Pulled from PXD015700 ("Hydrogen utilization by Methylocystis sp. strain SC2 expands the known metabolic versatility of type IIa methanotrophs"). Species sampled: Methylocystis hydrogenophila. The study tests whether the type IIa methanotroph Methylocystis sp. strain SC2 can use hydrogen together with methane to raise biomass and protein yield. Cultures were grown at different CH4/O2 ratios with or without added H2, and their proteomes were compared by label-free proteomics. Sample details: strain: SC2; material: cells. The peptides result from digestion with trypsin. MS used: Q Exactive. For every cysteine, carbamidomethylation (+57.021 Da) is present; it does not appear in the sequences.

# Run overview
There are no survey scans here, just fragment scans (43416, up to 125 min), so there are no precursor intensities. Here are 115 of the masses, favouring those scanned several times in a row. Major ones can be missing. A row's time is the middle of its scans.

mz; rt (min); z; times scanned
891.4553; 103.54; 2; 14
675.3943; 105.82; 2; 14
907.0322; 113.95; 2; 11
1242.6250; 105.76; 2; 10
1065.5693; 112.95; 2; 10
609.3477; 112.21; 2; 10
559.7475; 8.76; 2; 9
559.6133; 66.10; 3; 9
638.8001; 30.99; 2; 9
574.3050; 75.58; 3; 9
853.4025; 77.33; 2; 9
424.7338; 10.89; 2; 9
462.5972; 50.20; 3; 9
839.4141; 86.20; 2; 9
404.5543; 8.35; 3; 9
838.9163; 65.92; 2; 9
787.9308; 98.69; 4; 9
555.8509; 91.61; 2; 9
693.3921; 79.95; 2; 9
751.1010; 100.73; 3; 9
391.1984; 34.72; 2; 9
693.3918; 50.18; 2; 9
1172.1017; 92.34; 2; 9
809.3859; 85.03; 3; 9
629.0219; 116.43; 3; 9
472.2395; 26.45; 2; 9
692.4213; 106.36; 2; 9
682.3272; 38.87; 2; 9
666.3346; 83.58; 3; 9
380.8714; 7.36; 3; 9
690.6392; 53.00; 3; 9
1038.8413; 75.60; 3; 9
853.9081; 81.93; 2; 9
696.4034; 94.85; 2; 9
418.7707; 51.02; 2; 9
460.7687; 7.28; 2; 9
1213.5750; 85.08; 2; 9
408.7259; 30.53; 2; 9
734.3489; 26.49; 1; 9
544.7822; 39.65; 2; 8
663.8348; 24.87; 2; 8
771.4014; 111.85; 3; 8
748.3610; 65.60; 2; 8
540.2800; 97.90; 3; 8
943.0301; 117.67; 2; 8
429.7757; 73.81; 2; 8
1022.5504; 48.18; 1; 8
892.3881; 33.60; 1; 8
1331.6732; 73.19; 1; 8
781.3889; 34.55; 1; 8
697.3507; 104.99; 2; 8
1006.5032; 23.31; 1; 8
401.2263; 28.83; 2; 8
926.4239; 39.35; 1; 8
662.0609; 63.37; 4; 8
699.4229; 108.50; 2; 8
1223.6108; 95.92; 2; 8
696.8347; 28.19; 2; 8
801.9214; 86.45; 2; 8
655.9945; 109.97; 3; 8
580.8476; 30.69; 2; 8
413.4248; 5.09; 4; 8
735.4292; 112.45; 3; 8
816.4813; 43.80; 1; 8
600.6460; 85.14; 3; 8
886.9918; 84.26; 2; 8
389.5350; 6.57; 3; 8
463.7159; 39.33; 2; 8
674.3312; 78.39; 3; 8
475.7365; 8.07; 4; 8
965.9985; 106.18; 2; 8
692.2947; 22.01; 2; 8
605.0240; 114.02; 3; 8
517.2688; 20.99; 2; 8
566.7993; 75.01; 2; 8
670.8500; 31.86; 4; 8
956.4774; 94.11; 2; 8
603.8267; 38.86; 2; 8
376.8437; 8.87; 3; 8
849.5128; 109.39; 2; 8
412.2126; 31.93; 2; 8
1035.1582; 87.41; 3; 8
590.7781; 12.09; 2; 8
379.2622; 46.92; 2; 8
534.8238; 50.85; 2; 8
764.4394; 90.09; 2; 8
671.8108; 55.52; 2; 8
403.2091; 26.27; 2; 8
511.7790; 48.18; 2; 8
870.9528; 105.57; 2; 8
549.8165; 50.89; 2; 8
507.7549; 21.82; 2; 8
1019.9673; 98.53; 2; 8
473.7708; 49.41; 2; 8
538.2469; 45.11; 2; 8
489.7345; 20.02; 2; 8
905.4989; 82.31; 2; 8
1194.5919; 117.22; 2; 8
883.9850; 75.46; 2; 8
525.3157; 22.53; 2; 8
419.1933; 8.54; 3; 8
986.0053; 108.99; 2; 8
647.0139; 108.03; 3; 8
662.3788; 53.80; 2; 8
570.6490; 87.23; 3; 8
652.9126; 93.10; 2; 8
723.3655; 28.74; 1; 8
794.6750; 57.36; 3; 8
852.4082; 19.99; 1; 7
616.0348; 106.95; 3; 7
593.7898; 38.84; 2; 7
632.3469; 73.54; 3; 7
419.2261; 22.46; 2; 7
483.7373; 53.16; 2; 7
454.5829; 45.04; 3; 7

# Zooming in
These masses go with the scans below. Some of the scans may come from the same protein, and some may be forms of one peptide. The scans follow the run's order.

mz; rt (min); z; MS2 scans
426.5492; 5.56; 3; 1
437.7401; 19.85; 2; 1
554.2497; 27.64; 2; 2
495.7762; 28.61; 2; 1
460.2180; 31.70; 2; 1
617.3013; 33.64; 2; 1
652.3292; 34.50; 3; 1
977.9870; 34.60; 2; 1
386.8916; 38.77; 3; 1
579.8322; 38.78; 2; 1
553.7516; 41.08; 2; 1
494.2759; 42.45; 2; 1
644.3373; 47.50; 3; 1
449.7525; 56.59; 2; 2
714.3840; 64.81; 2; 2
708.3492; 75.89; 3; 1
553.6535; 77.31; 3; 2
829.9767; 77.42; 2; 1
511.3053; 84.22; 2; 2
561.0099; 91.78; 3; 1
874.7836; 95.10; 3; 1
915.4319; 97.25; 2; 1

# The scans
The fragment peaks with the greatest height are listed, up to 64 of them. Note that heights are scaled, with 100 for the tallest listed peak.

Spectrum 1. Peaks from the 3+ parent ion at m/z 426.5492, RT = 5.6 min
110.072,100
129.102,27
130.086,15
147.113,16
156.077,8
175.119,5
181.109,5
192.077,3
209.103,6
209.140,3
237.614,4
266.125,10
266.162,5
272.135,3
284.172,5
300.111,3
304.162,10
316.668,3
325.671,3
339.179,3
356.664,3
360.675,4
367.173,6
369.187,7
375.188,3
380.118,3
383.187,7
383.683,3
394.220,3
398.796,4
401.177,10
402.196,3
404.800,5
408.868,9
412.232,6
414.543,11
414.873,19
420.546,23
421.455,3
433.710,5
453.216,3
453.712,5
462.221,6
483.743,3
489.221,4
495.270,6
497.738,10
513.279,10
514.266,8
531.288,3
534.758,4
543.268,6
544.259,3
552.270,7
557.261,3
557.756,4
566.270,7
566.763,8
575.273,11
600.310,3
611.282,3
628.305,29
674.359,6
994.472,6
ID: RDELNHTGAHK
ID confidence: confident
Other possibilities: none
Source protein: Tryptophan synthase beta chain (trpB, A0ABX6EHD1, Methylocystis rosea)
Ions assigned: Imm-H 110.072; y1-H2O 129.102; y1-NH3 130.086; y1 147.113; AH-CO internal 181.109; AH internal 209.103; GAH internal 266.125; y2-H2O 266.162; b2 272.135; y2 284.172; y6-H2O^2 316.668; y6^2 325.671; HTGA internal 367.173; b6^2 383.187; y4-H2O 394.220; b3 401.177; y4 412.232; precursor-H2O^3 420.546; b7^2 433.710; b8-H2O^2 453.216; b8-NH3^2 453.712; b8^2 462.221; b9-NH3^2 489.221; y5-H2O 495.270; b9^2 497.738; y5 513.279; b4 514.266; y10-H2O^2 552.270; b10-H2O^2 557.261; b10-NH3^2 557.756; b10^2 566.270; a5 600.310; b5-NH3 611.282; b5 628.305; b9 994.472

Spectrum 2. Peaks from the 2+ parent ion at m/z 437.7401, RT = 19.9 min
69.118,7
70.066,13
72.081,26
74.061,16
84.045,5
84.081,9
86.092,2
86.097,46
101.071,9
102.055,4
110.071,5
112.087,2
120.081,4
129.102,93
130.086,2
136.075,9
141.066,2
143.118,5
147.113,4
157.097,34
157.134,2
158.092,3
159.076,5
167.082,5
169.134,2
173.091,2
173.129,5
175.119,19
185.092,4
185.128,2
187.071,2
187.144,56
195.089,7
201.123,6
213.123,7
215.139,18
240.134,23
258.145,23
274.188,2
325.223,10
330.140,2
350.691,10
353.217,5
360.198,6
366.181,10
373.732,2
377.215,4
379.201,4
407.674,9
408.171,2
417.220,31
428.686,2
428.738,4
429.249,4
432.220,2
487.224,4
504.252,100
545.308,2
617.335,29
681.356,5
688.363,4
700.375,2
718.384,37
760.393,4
ID: GVTLSGGQR
ID confidence: confident
Other possibilities: none
Source protein: ATP-binding cassette domain-containing protein (EHO51_08660, A0A3G8M5Y4, Methylocystis rosea)
Ions assigned: Imm-V 72.081; Imm-T 74.061; Imm-Q-NH3 84.045; Imm-L/I 86.097; Imm-Q 101.071; Imm-R-NH3 112.087; a2 129.102; b2 157.097; y1-NH3 158.092; VT-CO internal 173.129; y1 175.119; TL-CO internal 187.144; VT internal 201.123; TL internal 215.139; b3-H2O 240.134; b3 258.145; SGGQ internal 330.140; y7-H2O^2 350.691; b4-H2O 353.217; y3 360.198; y4 417.220; precursor-H2O^2 428.738; y5-NH3 487.224; y5 504.252; y6 617.335; y7 718.384

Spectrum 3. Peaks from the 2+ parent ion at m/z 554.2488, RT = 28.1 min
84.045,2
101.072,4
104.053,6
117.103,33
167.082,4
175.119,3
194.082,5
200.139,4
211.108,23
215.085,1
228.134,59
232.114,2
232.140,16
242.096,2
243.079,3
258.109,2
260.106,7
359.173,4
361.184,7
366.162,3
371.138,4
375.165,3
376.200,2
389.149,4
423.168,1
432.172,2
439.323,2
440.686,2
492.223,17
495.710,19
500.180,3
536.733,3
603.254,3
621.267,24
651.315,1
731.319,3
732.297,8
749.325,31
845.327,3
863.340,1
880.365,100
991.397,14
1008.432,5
ID: VQMQEMEGR
ID confidence: confident
Other possibilities: none
Source protein: Tryptophan synthase beta chain (trpB, A0ABX6EHD1, Methylocystis rosea)
Ions assigned: Imm-E-H2O 84.045; Imm-Q 101.072; Imm-M 104.053; y1 175.119; a2 200.139; b2-NH3 211.108; b2 228.134; y2 232.140; QE internal 258.109; QM internal 260.106; b3 359.173; y3 361.184; y6-H2O^2 366.162; MQE-H2O internal 371.138; y6^2 375.165; MQE internal 389.149; y7-NH3^2 432.172; y7^2 440.686; y4 492.223; y8-H2O^2 495.710; y5-H2O 603.254; y5 621.267; y6-H2O 731.319; y6-NH3 732.297; y6 749.325; y7-NH3 863.340; y7 880.365; y8-NH3 991.397; y8 1008.432

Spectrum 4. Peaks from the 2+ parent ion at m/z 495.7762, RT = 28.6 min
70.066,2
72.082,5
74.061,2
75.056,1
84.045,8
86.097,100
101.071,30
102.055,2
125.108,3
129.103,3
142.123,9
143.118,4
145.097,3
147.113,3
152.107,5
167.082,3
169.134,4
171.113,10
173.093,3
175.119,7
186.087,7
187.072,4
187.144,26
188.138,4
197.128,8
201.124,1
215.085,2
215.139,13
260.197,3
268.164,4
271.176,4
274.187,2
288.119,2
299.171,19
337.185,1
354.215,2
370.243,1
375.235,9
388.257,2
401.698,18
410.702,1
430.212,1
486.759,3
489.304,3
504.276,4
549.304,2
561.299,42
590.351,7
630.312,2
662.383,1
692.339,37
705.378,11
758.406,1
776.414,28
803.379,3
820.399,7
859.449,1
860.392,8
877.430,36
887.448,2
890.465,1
ID: LTADTTQLK
ID confidence: confident
Other possibilities: none
Source protein: ATP-binding cassette domain-containing protein (EHO51_08660, A0A3G8M5Y4, Methylocystis rosea)
Ions assigned: Imm-T 74.061; Imm-Q-NH3 84.045; Imm-L/I 86.097; Imm-Q 101.071; y1-H2O 129.103; y1 147.113; a2 187.144; b2-H2O 197.128; b2 215.139; y2 260.197; b3-H2O 268.164; TAD internal 288.119; y3-H2O 370.243; y3 388.257; y4 489.304; y5 590.351; y6 705.378; y7-H2O 758.406; y7 776.414; y8-H2O 859.449
Likely co-fragmented peptide: LGQMGETVR, charge 2, m/z 495.75; its peaks: b2 171.113; y1 175.119; y2 274.187; b3 299.171; y3 375.235; b4 430.212; y4 504.276; y5 561.299; y6 692.339; y7 820.399

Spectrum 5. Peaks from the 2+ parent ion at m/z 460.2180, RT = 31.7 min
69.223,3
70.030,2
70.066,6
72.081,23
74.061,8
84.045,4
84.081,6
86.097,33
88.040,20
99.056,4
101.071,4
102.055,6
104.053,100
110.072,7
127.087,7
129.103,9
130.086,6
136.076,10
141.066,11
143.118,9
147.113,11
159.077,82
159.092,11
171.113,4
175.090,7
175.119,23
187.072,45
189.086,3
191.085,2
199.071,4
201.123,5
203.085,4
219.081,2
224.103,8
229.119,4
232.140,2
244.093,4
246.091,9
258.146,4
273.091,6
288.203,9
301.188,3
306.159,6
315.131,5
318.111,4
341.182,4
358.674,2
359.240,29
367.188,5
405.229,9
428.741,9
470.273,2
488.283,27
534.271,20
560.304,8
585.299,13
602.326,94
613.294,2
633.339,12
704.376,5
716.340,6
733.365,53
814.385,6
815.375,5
ID: DAMNEALR
ID confidence: confident
Other possibilities: none
Source protein: Tryptophan synthase beta chain (trpB, A0ABX6EHD1, Methylocystis rosea)
Ions assigned: Imm-E-H2O 84.045; Imm-L/I 86.097; a1 88.040; Imm-E 102.055; Imm-M 104.053; a2 159.077; AM-CO internal 175.090; y1 175.119; b2 187.072; AM internal 203.085; NE internal 244.093; MN internal 246.091; y2 288.203; NEA internal 315.131; b3 318.111; y6-NH3^2 358.674; y3 359.240; y6^2 367.188; y4-H2O 470.273; y4 488.283; y5-NH3 585.299; y5 602.326; y6-NH3 716.340; y6 733.365

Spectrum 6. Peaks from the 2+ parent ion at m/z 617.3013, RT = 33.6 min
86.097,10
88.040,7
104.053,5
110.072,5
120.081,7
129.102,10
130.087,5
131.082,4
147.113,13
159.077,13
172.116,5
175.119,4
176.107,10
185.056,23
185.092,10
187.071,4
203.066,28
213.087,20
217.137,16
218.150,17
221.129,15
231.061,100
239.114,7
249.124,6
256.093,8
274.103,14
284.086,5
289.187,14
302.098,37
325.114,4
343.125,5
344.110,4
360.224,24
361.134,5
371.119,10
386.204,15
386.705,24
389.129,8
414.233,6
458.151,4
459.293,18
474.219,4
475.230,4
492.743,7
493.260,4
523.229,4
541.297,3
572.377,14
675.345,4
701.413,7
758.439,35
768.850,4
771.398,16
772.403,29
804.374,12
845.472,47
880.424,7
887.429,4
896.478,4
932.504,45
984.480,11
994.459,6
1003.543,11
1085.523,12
ID: DDASSGEIVAAAK
ID confidence: confident
Other possibilities: none
Source protein: ATP-binding cassette domain-containing protein (EHO51_08660, A0A3G8M5Y4, Methylocystis rosea)
Ions assigned: Imm-L/I 86.097; a1 88.040; y1-H2O 129.102; y1-NH3 130.087; AS-CO internal 131.082; y1 147.113; AS internal 159.077; DA internal 187.071; a2 203.066; y2 218.150; b2 231.061; a3 274.103; b3-H2O 284.086; y3 289.187; b3 302.098; y4 360.224; a4 361.134; b4-H2O 371.119; b4 389.129; y9-H2O^2 414.233; b5-H2O 458.151; y5 459.293; y6 572.377; y7 701.413; y8 758.439; y9 845.472; y10 932.504; y11 1003.543

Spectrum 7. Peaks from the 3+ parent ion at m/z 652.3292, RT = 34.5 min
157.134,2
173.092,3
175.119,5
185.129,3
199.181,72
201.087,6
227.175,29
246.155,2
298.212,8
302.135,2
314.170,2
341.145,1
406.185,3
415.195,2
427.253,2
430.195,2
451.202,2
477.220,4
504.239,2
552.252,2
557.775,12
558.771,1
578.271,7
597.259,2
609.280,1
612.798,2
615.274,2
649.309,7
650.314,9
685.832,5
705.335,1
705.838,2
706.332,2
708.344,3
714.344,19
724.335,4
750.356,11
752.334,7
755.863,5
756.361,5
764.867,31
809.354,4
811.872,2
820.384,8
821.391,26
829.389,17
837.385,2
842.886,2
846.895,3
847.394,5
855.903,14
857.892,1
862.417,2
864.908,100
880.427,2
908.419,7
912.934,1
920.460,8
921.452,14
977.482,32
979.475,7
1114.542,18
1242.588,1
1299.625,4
ID: IIAETGAGQHGVATATACAR
ID confidence: confident
Other possibilities: none
Source protein: Tryptophan synthase beta chain (trpB, A0ABX6EHD1, Methylocystis rosea)
Ions assigned: IA-CO internal 157.134; AT internal 173.092; y1 175.119; IA internal 185.129; a2 199.181; AE internal 201.087; b2 227.175; y2 246.155; b3 298.212; AET internal 302.135; IAE internal 314.170; y3 406.185; b4 427.253; y4 477.220; y11^2 557.775; y5 578.271; y12-H2O^2 612.798; y6 649.309; y13^2 650.314; y14^2 685.832; y15-H2O^2 705.335; y15-H2O^2 iso1 705.838; y15^2 714.344; y7 750.356; y16-H2O^2 755.863; y16-NH3^2 756.361; y16^2 764.867; y17-H2O^2 820.384; y8 821.391; y17^2 829.389; y18-H2O^2 855.903; y18^2 864.908; y19-NH3^2 912.934; y9 920.460; y19^2 921.452; y10 977.482; y11 1114.542; y13 1299.625

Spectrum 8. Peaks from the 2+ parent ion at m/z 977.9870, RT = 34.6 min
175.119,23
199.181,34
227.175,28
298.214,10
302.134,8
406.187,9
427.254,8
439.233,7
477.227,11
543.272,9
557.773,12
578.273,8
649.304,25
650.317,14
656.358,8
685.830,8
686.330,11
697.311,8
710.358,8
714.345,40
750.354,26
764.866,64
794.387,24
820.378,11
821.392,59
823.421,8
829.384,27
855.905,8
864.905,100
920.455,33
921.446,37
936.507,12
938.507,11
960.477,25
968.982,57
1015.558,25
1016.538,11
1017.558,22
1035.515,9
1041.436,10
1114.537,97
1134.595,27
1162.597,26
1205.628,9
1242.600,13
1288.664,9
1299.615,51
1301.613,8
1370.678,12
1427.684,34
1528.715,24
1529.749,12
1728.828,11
The same neutral mass as scan 7, at another charge and at about the same time. Recurring here: that scan's y13, y13^2, y14^2, y15^2, y16^2, y17^2, y18^2 and y19^2.
ID: IIAETGAGQHGVATATACAR
ID confidence: confident
Other possibilities: none
Source protein: Tryptophan synthase beta chain (trpB, A0ABX6EHD1, Methylocystis rosea)
Ions assigned: y1 175.119; a2 199.181; b2 227.175; b3 298.214; AET internal 302.134; y3 406.187; b4 427.254; y4 477.227; y11^2 557.773; y5 578.273; y6 649.304; y13^2 650.317; b7 656.358; y14^2 685.830; y14^2 iso1 686.330; y15^2 714.345; y7 750.354; y16^2 764.866; y17-H2O^2 820.378; y8 821.392; b9-H2O 823.421; y17^2 829.384; y18-H2O^2 855.905; y18^2 864.905; y9 920.455; y19^2 921.446; b10-H2O 960.477; precursor-H2O^2 968.982; b11 1035.515; y11 1114.537; b12 1134.595; b13 1205.628; y12 1242.600; b14-H2O 1288.664; y13 1299.615; y14 1370.678; y15 1427.684; y16 1528.715; y18 1728.828

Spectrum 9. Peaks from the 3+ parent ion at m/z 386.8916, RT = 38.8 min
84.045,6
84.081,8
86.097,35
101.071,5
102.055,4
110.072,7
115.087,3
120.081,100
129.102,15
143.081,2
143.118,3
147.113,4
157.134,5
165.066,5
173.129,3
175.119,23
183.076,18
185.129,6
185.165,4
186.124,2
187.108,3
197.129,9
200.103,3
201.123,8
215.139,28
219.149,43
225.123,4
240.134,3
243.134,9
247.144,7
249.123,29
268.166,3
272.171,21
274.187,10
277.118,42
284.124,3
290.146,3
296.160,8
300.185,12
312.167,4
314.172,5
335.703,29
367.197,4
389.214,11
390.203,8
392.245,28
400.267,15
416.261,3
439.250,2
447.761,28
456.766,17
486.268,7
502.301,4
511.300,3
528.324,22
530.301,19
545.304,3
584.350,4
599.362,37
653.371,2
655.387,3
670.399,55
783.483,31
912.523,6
ID: VFELAAQKPR
ID confidence: confident
Other possibilities: none
Source protein: Tryptophan synthase beta chain (trpB, A0ABX6EHD1, Methylocystis rosea)
Ions assigned: Imm-E-H2O 84.045; Imm-K-NH3 84.081; Imm-L/I 86.097; Imm-Q 101.071; Imm-E 102.055; AA-CO internal 115.087; Imm-F 120.081; AA internal 143.081; LA-CO internal 157.134; y1 175.119; LA internal 185.129; AQ internal 200.103; EL-CO internal 215.139; a2 219.149; EL-H2O internal 225.123; EL internal 243.134; b2 247.144; FE-CO internal 249.123; y2 272.171; FE internal 277.118; ELA-H2O internal 296.160; y5^2 300.185; ELA internal 314.172; y6^2 335.703; FEL internal 390.203; y7^2 392.245; y3 400.267; y8-H2O^2 447.761; y8^2 456.766; y4-NH3 511.300; y4 528.324; y9^2 530.301; y5 599.362; y6-NH3 653.371; y6 670.399; y7 783.483; y8 912.523

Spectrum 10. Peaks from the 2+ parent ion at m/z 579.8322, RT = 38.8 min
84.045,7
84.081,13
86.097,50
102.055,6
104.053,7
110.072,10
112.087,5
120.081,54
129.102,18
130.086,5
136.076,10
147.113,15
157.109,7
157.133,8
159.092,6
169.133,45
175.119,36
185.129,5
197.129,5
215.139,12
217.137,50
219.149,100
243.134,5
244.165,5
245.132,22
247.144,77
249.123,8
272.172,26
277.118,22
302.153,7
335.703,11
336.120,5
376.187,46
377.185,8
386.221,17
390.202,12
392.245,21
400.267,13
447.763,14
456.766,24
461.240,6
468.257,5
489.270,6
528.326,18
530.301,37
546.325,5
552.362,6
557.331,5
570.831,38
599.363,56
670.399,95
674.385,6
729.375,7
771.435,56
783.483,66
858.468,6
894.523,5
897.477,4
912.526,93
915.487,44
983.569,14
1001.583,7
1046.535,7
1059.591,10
The same neutral mass as scan 9, at another charge and at about the same time. The peaks in common include scan 9's y5, y6, y6^2, y7, y7^2, y8, y8^2 and y9^2.
ID: VFELAAQKPR
ID confidence: confident
Other possibilities: none
Source protein: Tryptophan synthase beta chain (trpB, A0ABX6EHD1, Methylocystis rosea)
Ions assigned: Imm-E-H2O 84.045; Imm-K-NH3 84.081; Imm-L/I 86.097; Imm-E 102.055; Imm-R-NH3 112.087; Imm-F 120.081; y1-H2O 157.109; LA-CO internal 157.133; y1 175.119; LA internal 185.129; EL-CO internal 215.139; a2 219.149; EL internal 243.134; b2 247.144; FE-CO internal 249.123; y2 272.172; FE internal 277.118; y6^2 335.703; b3 376.187; FEL internal 390.202; y7^2 392.245; y3 400.267; y8-H2O^2 447.763; y8^2 456.766; FELA internal 461.240; b4 489.270; y4 528.326; y9^2 530.301; precursor-H2O^2 570.831; y5 599.363; y6 670.399; y7 783.483; y8-H2O 894.523; y8 912.526; y9 1059.591

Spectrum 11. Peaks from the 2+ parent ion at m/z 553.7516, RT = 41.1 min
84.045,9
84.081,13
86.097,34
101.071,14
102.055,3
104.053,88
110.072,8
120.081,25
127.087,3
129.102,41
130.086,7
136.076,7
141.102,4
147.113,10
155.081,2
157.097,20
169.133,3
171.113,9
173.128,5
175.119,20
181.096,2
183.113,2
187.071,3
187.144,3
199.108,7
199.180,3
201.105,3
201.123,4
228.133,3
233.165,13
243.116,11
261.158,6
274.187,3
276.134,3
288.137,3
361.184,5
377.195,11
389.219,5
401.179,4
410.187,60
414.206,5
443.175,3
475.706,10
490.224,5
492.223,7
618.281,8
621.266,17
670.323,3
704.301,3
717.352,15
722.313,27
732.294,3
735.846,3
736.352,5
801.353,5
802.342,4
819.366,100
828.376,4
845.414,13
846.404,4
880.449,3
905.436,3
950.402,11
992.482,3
ID: GVMPTEDMAR
ID confidence: confident
Other possibilities: none
Source protein: Aminodeoxychorismate synthase component I (F7D13_11945, A0ABX6EJP7, Methylocystis rosea)
Ions assigned: Imm-E-H2O 84.045; Imm-E 102.055; Imm-M 104.053; a2 129.102; b2 157.097; PT-CO internal 171.113; y1 175.119; PT-H2O internal 181.096; PT internal 199.108; b3 288.137; y3 377.195; y7-H2O^2 401.179; y7^2 410.187; PTED internal 443.175; y8^2 475.706; y4 492.223; y5 621.266; y6-H2O 704.301; y6 722.313; y7-H2O 801.353; y7-NH3 802.342; y7 819.366; y8 950.402

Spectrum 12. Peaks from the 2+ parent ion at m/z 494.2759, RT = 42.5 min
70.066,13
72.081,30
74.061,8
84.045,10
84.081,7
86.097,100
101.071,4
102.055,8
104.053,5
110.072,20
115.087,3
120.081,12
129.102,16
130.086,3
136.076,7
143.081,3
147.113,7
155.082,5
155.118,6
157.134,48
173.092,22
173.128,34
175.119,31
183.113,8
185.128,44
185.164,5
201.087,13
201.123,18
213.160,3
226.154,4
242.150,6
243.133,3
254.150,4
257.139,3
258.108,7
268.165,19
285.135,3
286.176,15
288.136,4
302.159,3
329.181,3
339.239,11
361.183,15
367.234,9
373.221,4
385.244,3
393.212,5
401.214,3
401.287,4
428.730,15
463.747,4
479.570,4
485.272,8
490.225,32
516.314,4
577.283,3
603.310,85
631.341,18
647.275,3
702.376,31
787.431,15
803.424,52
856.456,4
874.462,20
ID: LATVLEADR
ID confidence: confident
Other possibilities: none
Source protein: ATP-binding cassette domain-containing protein (EHO51_08660, A0A3G8M5Y4, Methylocystis rosea)
Ions assigned: Imm-V 72.081; Imm-T 74.061; Imm-E-H2O 84.045; Imm-L/I 86.097; Imm-E 102.055; AT-H2O internal 155.082; a2 157.134; AT internal 173.092; TV-CO internal 173.128; y1 175.119; TV-H2O internal 183.113; b2 185.128; VL-CO internal 185.164; EA internal 201.087; TV internal 201.123; VL internal 213.160; LE internal 243.133; b3-H2O 268.165; b3 286.176; y5^2 302.159; y3 361.183; b4-H2O 367.234; b4 385.244; y7-H2O^2 393.212; y8-H2O^2 428.730; precursor-H2O^2 485.272; y4 490.225; y5 603.310; y6 702.376; y7 803.424; y8-H2O 856.456; y8 874.462

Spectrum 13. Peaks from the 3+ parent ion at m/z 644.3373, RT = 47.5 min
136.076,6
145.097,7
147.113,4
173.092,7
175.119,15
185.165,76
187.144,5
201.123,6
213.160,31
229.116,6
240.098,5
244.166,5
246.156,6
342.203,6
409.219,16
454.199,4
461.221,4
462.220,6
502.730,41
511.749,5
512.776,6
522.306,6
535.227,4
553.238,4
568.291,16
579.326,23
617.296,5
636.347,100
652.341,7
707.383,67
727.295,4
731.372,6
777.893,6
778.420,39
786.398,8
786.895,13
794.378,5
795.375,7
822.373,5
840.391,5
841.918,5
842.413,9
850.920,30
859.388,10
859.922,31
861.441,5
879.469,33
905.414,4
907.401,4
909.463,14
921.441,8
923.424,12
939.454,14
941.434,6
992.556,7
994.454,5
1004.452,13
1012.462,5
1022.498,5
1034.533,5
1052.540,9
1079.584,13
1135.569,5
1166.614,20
ID: IVEQGTH(ox)ASLTAAGGLYAR
ID confidence: tentative
Other possibilities: none
Source protein: ATP-binding cassette domain-containing protein (EHO51_08660, A0A3G8M5Y4, Methylocystis rosea), if the peptide is right
Ions assigned: Imm-Y 136.076; TA-CO internal 145.097; TA internal 173.092; y1 175.119; a2 185.165; SL internal 201.123; b2 213.160; VE internal 229.116; y2 246.156; b3 342.203; y3 409.219; b9-H2O^2 461.221; y4 522.306; b11-H2O^2 568.291; y5 579.326; y6 636.347; y13^2 652.341; y7 707.383; y15^2 731.372; y8 778.420; y16-H2O^2 786.398; y16-NH3^2 786.895; y17-H2O^2 850.920; y17^2 859.922; y9 879.469; y18^2 909.463; b9-H2O 921.441; b9 939.454; y10 992.556; b10-H2O 1034.533; b10 1052.540; y11 1079.584; b11-H2O 1135.569

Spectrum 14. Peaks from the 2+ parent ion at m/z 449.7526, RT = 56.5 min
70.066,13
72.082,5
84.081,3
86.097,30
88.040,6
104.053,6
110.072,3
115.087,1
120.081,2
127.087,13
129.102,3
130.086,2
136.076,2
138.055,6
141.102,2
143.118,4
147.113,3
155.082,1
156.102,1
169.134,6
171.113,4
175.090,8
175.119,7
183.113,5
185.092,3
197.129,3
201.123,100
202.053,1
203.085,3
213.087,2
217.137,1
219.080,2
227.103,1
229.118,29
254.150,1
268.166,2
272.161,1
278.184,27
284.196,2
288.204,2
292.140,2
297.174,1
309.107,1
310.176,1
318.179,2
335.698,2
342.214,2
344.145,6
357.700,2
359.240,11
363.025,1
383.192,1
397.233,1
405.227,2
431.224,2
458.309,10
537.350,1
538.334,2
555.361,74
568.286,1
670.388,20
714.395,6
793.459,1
ID: DLDPVALR
ID confidence: confident
Other possibilities: none
Source protein: ATP-binding cassette domain-containing protein (EHO51_08660, A0A3G8M5Y4, Methylocystis rosea)
Ions assigned: Imm-P 70.066; Imm-V 72.082; Imm-L/I 86.097; a1 88.040; VA-CO internal 143.118; PV-CO internal 169.134; VA internal 171.113; y1 175.119; DP-CO internal 185.092; PV internal 197.129; a2 201.123; DP internal 213.087; b2 229.118; PVA internal 268.166; y5^2 278.184; VAL internal 284.196; y2 288.204; y6^2 335.698; y3-NH3 342.214; b3 344.145; y3 359.240; DPVA internal 383.192; y4 458.309; y5-NH3 538.334; y5 555.361; y6 670.388

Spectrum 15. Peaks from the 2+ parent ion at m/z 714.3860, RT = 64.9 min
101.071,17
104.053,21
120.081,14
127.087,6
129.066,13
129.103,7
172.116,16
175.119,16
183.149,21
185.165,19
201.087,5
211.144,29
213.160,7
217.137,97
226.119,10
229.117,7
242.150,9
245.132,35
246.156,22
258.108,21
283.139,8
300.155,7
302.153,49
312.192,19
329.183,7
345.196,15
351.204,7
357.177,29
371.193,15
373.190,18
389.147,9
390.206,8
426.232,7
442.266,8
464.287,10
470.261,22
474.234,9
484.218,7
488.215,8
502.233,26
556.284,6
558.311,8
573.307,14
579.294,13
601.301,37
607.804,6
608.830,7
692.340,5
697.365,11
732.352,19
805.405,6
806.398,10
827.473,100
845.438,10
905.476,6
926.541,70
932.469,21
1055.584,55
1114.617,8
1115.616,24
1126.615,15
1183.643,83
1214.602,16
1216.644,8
ID: MLGAEVIPVQSGAR
ID confidence: confident
Other possibilities: none
Source protein: Tryptophan synthase beta chain (trpB, A0ABX6EHD1, Methylocystis rosea)
Ions assigned: Imm-Q 101.071; Imm-M 104.053; GA internal 129.066; y1 175.119; IP-CO internal 183.149; VI-CO internal 185.165; AE internal 201.087; IP internal 211.144; VI internal 213.160; a2 217.137; EV internal 229.117; LGA internal 242.150; b2 245.132; y2 246.156; GAE internal 258.108; AEV internal 300.155; b3 302.153; a4 345.196; GAEV internal 357.177; LGAE internal 371.193; b4 373.190; y4 390.206; b5-H2O 484.218; b5 502.233; a6 573.307; b6 601.301; y7-NH3 697.365; y8 827.473; y9 926.541; y10 1055.584; y11 1126.615; y12 1183.643

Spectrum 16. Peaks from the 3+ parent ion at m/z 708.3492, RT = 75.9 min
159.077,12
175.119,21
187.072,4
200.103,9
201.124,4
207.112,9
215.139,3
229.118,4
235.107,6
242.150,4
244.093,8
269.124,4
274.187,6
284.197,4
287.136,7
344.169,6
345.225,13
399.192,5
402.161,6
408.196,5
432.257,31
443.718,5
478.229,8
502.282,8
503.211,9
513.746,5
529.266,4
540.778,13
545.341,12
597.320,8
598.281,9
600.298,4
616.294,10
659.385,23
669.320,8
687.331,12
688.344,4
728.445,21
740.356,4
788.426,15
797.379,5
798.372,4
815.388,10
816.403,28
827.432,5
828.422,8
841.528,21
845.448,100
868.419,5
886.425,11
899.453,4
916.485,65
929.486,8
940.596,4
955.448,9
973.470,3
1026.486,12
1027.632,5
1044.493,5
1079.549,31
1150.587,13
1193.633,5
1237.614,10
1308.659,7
ID: SAQDTLAQASAYAGENLSAVR
ID confidence: confident
Other possibilities: none
Source protein: ATP-binding cassette domain-containing protein (EHO51_08660, A0A3G8M5Y4, Methylocystis rosea)
Ions assigned: b2 159.077; y1 175.119; GE internal 187.072; AQ internal 200.103; LS internal 201.124; AY-CO internal 207.112; TL internal 215.139; AY internal 235.107; QD internal 244.093; b3-H2O 269.124; y2 274.187; b3 287.136; y3 345.225; b4 402.161; y4 432.257; b5 503.211; y5 545.341; b6-H2O 598.281; b6 616.294; y6 659.385; b7-H2O 669.320; b7 687.331; y7 788.426; b8-H2O 797.379; b8 815.388; y8-H2O 827.432; y8-NH3 828.422; y8 845.448; b9-H2O 868.419; b9 886.425; y9-NH3 899.453; y9 916.485; b10-H2O 955.448; b11-H2O 1026.486; b11 1044.493; y10 1079.549; y11 1150.587; y12 1237.614; y13 1308.659

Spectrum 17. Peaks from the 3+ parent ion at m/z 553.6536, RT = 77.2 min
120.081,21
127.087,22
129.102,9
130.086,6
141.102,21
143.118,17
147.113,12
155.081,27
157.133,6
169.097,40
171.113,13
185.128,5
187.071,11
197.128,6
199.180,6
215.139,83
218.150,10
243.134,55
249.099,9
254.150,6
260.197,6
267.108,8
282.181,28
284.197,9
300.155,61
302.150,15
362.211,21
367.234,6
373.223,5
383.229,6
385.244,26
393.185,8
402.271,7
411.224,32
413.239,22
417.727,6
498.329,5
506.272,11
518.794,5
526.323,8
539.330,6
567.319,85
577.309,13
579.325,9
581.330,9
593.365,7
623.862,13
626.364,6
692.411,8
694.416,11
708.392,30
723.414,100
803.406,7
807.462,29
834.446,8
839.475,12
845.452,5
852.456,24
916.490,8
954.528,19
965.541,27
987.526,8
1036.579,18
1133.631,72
ID: LEGIIPALEPSHALAK
ID confidence: confident
Other possibilities: none
Source protein: Tryptophan synthase beta chain (trpB, A0ABX6EHD1, Methylocystis rosea)
Ions assigned: y1-H2O 129.102; y1-NH3 130.086; PA-CO internal 141.102; GI-CO internal 143.118; y1 147.113; AL-CO internal 157.133; PA internal 169.097; GI internal 171.113; AL internal 185.128; EG internal 187.071; a2 215.139; y2 218.150; b2 243.134; IPA internal 282.181; GII internal 284.197; b3 300.155; y7^2 362.211; y4-NH3 385.244; PSHA internal 393.185; y4 402.271; PALE internal 411.224; b4 413.239; y8-H2O^2 417.727; a5 498.329; PSHAL internal 506.272; y10^2 518.794; b5 526.323; y5 539.330; y11^2 567.319; PSHALA internal 577.309; y12^2 623.862; y6 626.364; b7 694.416; y7 723.414; y8-H2O 834.446; y8 852.456; y9 965.541; y10 1036.579; y11 1133.631

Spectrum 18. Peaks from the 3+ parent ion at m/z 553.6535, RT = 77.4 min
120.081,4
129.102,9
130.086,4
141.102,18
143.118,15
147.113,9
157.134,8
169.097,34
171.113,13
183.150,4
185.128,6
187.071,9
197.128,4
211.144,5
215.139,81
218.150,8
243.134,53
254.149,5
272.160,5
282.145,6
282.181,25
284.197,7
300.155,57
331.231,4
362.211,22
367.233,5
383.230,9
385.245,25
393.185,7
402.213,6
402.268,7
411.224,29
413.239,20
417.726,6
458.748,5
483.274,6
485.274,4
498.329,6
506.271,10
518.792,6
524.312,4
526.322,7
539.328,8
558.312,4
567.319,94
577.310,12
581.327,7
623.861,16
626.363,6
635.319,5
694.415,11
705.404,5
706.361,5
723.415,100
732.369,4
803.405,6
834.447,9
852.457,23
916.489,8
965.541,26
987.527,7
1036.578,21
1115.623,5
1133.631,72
Same precursor as scan 17 and at about the same time. Recurring here: that scan's y7^2, y8, y9, y10, y10^2, y11, y11^2 and y12^2.
ID: LEGIIPALEPSHALAK
ID confidence: confident
Other possibilities: none
Source protein: Tryptophan synthase beta chain (trpB, A0ABX6EHD1, Methylocystis rosea)
Ions assigned: y1-H2O 129.102; y1-NH3 130.086; PA-CO internal 141.102; GI-CO internal 143.118; y1 147.113; AL-CO internal 157.134; PA internal 169.097; GI internal 171.113; IP-CO internal 183.150; AL internal 185.128; EG internal 187.071; IP internal 211.144; a2 215.139; y2 218.150; b2 243.134; a3 272.160; b3-H2O 282.145; IPA internal 282.181; GII internal 284.197; b3 300.155; y3 331.231; y7^2 362.211; y4-NH3 385.245; PSHA internal 393.185; y4 402.268; PALE internal 411.224; b4 413.239; y8-H2O^2 417.726; y9^2 483.274; a5 498.329; PSHAL internal 506.271; y10^2 518.792; b5 526.322; y5 539.328; y11-H2O^2 558.312; y11^2 567.319; PSHALA internal 577.310; y12^2 623.861; y6 626.363; b7 694.415; y7-H2O 705.404; y7 723.415; y8-H2O 834.447; y8 852.457; y9 965.541; y10 1036.578; y11-H2O 1115.623; y11 1133.631

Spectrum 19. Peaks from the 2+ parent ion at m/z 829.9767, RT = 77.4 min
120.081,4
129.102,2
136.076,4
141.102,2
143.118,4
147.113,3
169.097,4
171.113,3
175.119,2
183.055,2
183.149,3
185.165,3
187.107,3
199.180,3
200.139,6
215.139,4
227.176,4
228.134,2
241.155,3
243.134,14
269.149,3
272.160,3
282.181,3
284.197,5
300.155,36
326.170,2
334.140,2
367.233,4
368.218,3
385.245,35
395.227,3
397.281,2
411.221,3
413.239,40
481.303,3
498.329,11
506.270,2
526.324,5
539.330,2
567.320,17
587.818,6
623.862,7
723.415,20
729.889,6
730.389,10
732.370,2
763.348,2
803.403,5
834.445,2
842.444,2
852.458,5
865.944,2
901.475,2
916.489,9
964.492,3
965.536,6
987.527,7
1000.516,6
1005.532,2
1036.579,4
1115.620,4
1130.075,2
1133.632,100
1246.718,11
The same neutral mass as scan 17, at another charge and at about the same time. The peaks in common include that scan's y5, y7, y8, y9, y10, y11, y11^2 and y12^2.
ID: LEGIIPALEPSHALAK
ID confidence: confident
Other possibilities: none
Source protein: Tryptophan synthase beta chain (trpB, A0ABX6EHD1, Methylocystis rosea)
Ions assigned: y1-H2O 129.102; PA-CO internal 141.102; GI-CO internal 143.118; y1 147.113; PA internal 169.097; GI internal 171.113; II-CO internal 199.180; y2-H2O 200.139; a2 215.139; II internal 227.176; b2 243.134; a3 272.160; IPA internal 282.181; GII internal 284.197; b3 300.155; y4-NH3 385.245; b4-H2O 395.227; PALE internal 411.221; b4 413.239; a5 498.329; PSHAL internal 506.270; b5 526.324; y5 539.330; y11^2 567.320; y12^2 623.862; y7 723.415; y8-H2O 834.445; y8 852.458; y9 965.536; y10 1036.579; y11-H2O 1115.620; y11 1133.632; y12 1246.718

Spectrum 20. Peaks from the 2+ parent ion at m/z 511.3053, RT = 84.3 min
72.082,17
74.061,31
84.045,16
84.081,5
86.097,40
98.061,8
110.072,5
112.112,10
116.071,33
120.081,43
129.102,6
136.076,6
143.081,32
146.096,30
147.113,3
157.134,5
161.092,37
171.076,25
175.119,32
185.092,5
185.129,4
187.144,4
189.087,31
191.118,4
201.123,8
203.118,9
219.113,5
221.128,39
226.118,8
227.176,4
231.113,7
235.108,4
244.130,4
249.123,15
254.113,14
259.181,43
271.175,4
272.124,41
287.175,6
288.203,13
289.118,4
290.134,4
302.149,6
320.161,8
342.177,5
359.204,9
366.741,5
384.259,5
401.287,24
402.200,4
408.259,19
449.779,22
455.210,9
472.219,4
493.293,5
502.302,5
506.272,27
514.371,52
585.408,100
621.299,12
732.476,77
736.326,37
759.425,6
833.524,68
ID: STTFALLLR
ID confidence: confident
Other possibilities: none
Source protein: ATP-binding cassette domain-containing protein (EHO51_08660, A0A3G8M5Y4, Methylocystis rosea)
Ions assigned: Imm-T 74.061; Imm-L/I 86.097; Imm-F 120.081; AL-CO internal 157.134; a2 161.092; b2-H2O 171.076; y1 175.119; AL internal 185.129; b2 189.087; FA-CO internal 191.118; FA internal 219.113; TF-CO internal 221.128; LL internal 227.176; TF-H2O internal 231.113; TF internal 249.123; y2-NH3 271.175; b3-H2O 272.124; y2 288.203; b3 290.134; TFA-H2O internal 302.149; TFA internal 320.161; y6^2 366.741; y3-NH3 384.259; y3 401.287; y7-H2O^2 408.259; precursor-H2O^2 502.302; y4 514.371; y5 585.408; y6 732.476; y7 833.524

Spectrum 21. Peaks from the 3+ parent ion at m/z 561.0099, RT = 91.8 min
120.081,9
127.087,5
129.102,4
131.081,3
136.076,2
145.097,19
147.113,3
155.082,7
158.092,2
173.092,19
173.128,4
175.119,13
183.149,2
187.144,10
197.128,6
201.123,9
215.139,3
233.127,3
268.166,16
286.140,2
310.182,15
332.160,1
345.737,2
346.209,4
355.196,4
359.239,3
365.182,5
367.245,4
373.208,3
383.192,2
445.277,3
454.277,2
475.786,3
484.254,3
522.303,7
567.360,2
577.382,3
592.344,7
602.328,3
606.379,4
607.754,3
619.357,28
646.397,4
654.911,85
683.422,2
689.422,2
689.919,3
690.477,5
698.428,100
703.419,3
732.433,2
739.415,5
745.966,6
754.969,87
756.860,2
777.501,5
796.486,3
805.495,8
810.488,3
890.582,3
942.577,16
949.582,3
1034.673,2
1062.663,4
ID: ATLSPLRPLLPYALR
ID confidence: confident
Other possibilities: none
Source protein: ATP-binding cassette domain-containing protein (EHO51_08660, A0A3G8M5Y4, Methylocystis rosea)
Ions assigned: Imm-Y 136.076; a2 145.097; b2-H2O 155.082; y1-NH3 158.092; b2 173.092; LS-CO internal 173.128; y1 175.119; TL-CO internal 187.144; TL-H2O internal 197.128; LS internal 201.123; TL internal 215.139; b3-H2O 268.166; y5^2 310.182; PYA internal 332.160; b4-H2O 355.196; y3 359.239; PLR internal 367.245; b4 373.208; SPLR internal 454.277; y4 522.303; PLRPL internal 577.382; y5-NH3 602.328; y10^2 606.379; y5 619.357; y11-NH3^2 646.397; y11^2 654.911; y12-H2O^2 689.422; y12-NH3^2 689.919; y12^2 698.428; y13-H2O^2 745.966; y13^2 754.969; y14-H2O^2 796.486; y14^2 805.495; y8 942.577; b9 949.582; a10 1034.673; b10 1062.663

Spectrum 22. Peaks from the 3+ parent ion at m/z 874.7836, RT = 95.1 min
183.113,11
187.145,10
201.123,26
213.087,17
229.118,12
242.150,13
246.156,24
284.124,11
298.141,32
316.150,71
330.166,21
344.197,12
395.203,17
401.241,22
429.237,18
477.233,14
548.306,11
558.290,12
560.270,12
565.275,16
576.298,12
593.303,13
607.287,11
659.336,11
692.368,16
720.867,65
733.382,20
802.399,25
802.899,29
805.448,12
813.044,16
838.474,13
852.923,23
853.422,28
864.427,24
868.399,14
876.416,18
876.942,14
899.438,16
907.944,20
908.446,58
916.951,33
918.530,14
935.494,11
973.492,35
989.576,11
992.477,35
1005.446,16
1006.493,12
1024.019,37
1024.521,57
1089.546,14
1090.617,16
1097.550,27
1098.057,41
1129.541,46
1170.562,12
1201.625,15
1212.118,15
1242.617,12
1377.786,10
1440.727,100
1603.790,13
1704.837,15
ID: VTDLFTIQTYPTLHQMTSGIEAR
ID confidence: fairly confident
Other possibilities: none
Source protein: Aminodeoxychorismate synthase component I (F7D13_11945, A0ABX6EJP7, Methylocystis rosea)
Ions assigned: b2-H2O 183.113; b2 201.123; DL internal 229.118; IQ internal 242.150; y2 246.156; b3-H2O 298.141; b3 316.150; TDL internal 330.166; a4 401.241; b4 429.237; TDLF internal 477.233; a5 548.306; b5-H2O 558.290; y10^2 565.275; b5 576.298; b6-H2O 659.336; y13^2 720.867; y7 733.382; y14^2 802.399; y14^2 iso1 802.899; y15^2 852.923; y15^2 iso1 853.422; y8 864.427; y16-H2O^2 907.944; y16-NH3^2 908.446; y16^2 916.951; y17^2 973.492; y9 992.477; y18^2 1024.019; y18^2 iso1 1024.521; y19^2 1097.550; y19^2 iso1 1098.057; y10 1129.541; y11 1242.617; y13 1440.727; y14 1603.790; y15 1704.837

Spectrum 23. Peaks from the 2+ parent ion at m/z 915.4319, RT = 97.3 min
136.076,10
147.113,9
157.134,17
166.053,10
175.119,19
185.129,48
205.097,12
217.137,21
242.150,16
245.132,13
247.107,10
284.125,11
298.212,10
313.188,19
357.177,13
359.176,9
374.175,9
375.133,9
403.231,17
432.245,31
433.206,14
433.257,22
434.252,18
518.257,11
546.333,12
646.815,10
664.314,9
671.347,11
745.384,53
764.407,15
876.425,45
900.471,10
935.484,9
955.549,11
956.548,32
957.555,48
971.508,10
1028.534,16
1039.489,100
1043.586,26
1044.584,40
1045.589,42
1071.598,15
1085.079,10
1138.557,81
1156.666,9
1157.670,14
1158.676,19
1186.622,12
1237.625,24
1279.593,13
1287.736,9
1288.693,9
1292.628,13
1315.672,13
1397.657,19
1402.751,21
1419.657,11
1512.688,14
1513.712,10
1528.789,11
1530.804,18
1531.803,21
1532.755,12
ID: FGLDCVVYMGAVDVER
ID confidence: confident
Other possibilities: none
Source protein: Tryptophan synthase beta chain (trpB, A0ABX6EHD1, Methylocystis rosea)
Ions assigned: Imm-Y 136.076; y1 175.119; b2 205.097; CVV internal 359.176; DCV internal 375.133; y3 403.231; b4 433.206; y4 518.257; y7 745.384; y8 876.425; y9 1039.489; y10 1138.557; y11 1237.625; y12 1397.657; y13 1512.688

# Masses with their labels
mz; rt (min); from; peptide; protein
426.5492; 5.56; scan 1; RDELNHTGAHK; trpB
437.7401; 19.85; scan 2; GVTLSGGQR; ATP-binding cassette domain-containing protein (A0A3G8M5Y4)
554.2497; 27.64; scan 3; VQMQEMEGR; trpB
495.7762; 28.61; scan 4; LTADTTQLK; ATP-binding cassette domain-containing protein (A0A3G8M5Y4)
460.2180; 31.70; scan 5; DAMNEALR; trpB
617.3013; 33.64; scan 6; DDASSGEIVAAAK; ATP-binding cassette domain-containing protein (A0A3G8M5Y4)
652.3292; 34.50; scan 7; IIAETGAGQHGVATATACAR; trpB
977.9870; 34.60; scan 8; IIAETGAGQHGVATATACAR; trpB
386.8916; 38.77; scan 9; VFELAAQKPR; trpB
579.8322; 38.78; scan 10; VFELAAQKPR; trpB
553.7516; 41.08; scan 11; GVMPTEDMAR; Aminodeoxychorismate synthase component I (A0ABX6EJP7)
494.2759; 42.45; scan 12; LATVLEADR; ATP-binding cassette domain-containing protein (A0A3G8M5Y4)
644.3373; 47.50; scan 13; IVEQGTH(ox)ASLTAAGGLYAR (uncertain); ATP-binding cassette domain-containing protein (A0A3G8M5Y4), if the peptide is right
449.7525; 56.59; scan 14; DLDPVALR; ATP-binding cassette domain-containing protein (A0A3G8M5Y4)
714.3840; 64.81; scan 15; MLGAEVIPVQSGAR; trpB
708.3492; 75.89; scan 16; SAQDTLAQASAYAGENLSAVR; ATP-binding cassette domain-containing protein (A0A3G8M5Y4)
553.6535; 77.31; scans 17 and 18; LEGIIPALEPSHALAK; trpB
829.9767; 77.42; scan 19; LEGIIPALEPSHALAK; trpB
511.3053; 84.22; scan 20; STTFALLLR; ATP-binding cassette domain-containing protein (A0A3G8M5Y4)
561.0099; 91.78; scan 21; ATLSPLRPLLPYALR; ATP-binding cassette domain-containing protein (A0A3G8M5Y4)
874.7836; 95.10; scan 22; VTDLFTIQTYPTLHQMTSGIEAR; Aminodeoxychorismate synthase component I (A0ABX6EJP7)
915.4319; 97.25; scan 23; FGLDCVVYMGAVDVER; trpB

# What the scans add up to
- Scans 1, 3, 5, 7, 8, 9, 10, 15, 17, 18, 19 and 23: 8 peptides of Tryptophan synthase beta chain (trpB, A0ABX6EHD1, Methylocystis rosea). These scans cover residues 95-105, 124-159, 169-182, 186-193, 232-240 and 361-386 of its 412 residues.
- Scans 2, 4, 6, 12, 14, 16, 20 and 21: 8 peptides of ATP-binding cassette domain-containing protein (EHO51_08660, A0A3G8M5Y4, Methylocystis rosea). These scans cover residues 24-38, 144-152, 211-231, 403-411, 429-436, 462-474, 497-505 and 558-566 of its 608 residues. Scan 13 may belong here too.
- Scans 11 and 22: 2 peptides of Aminodeoxychorismate synthase component I (F7D13_11945, A0ABX6EJP7, Methylocystis rosea). These scans cover residues 218-227 and 263-285 of its 394 residues.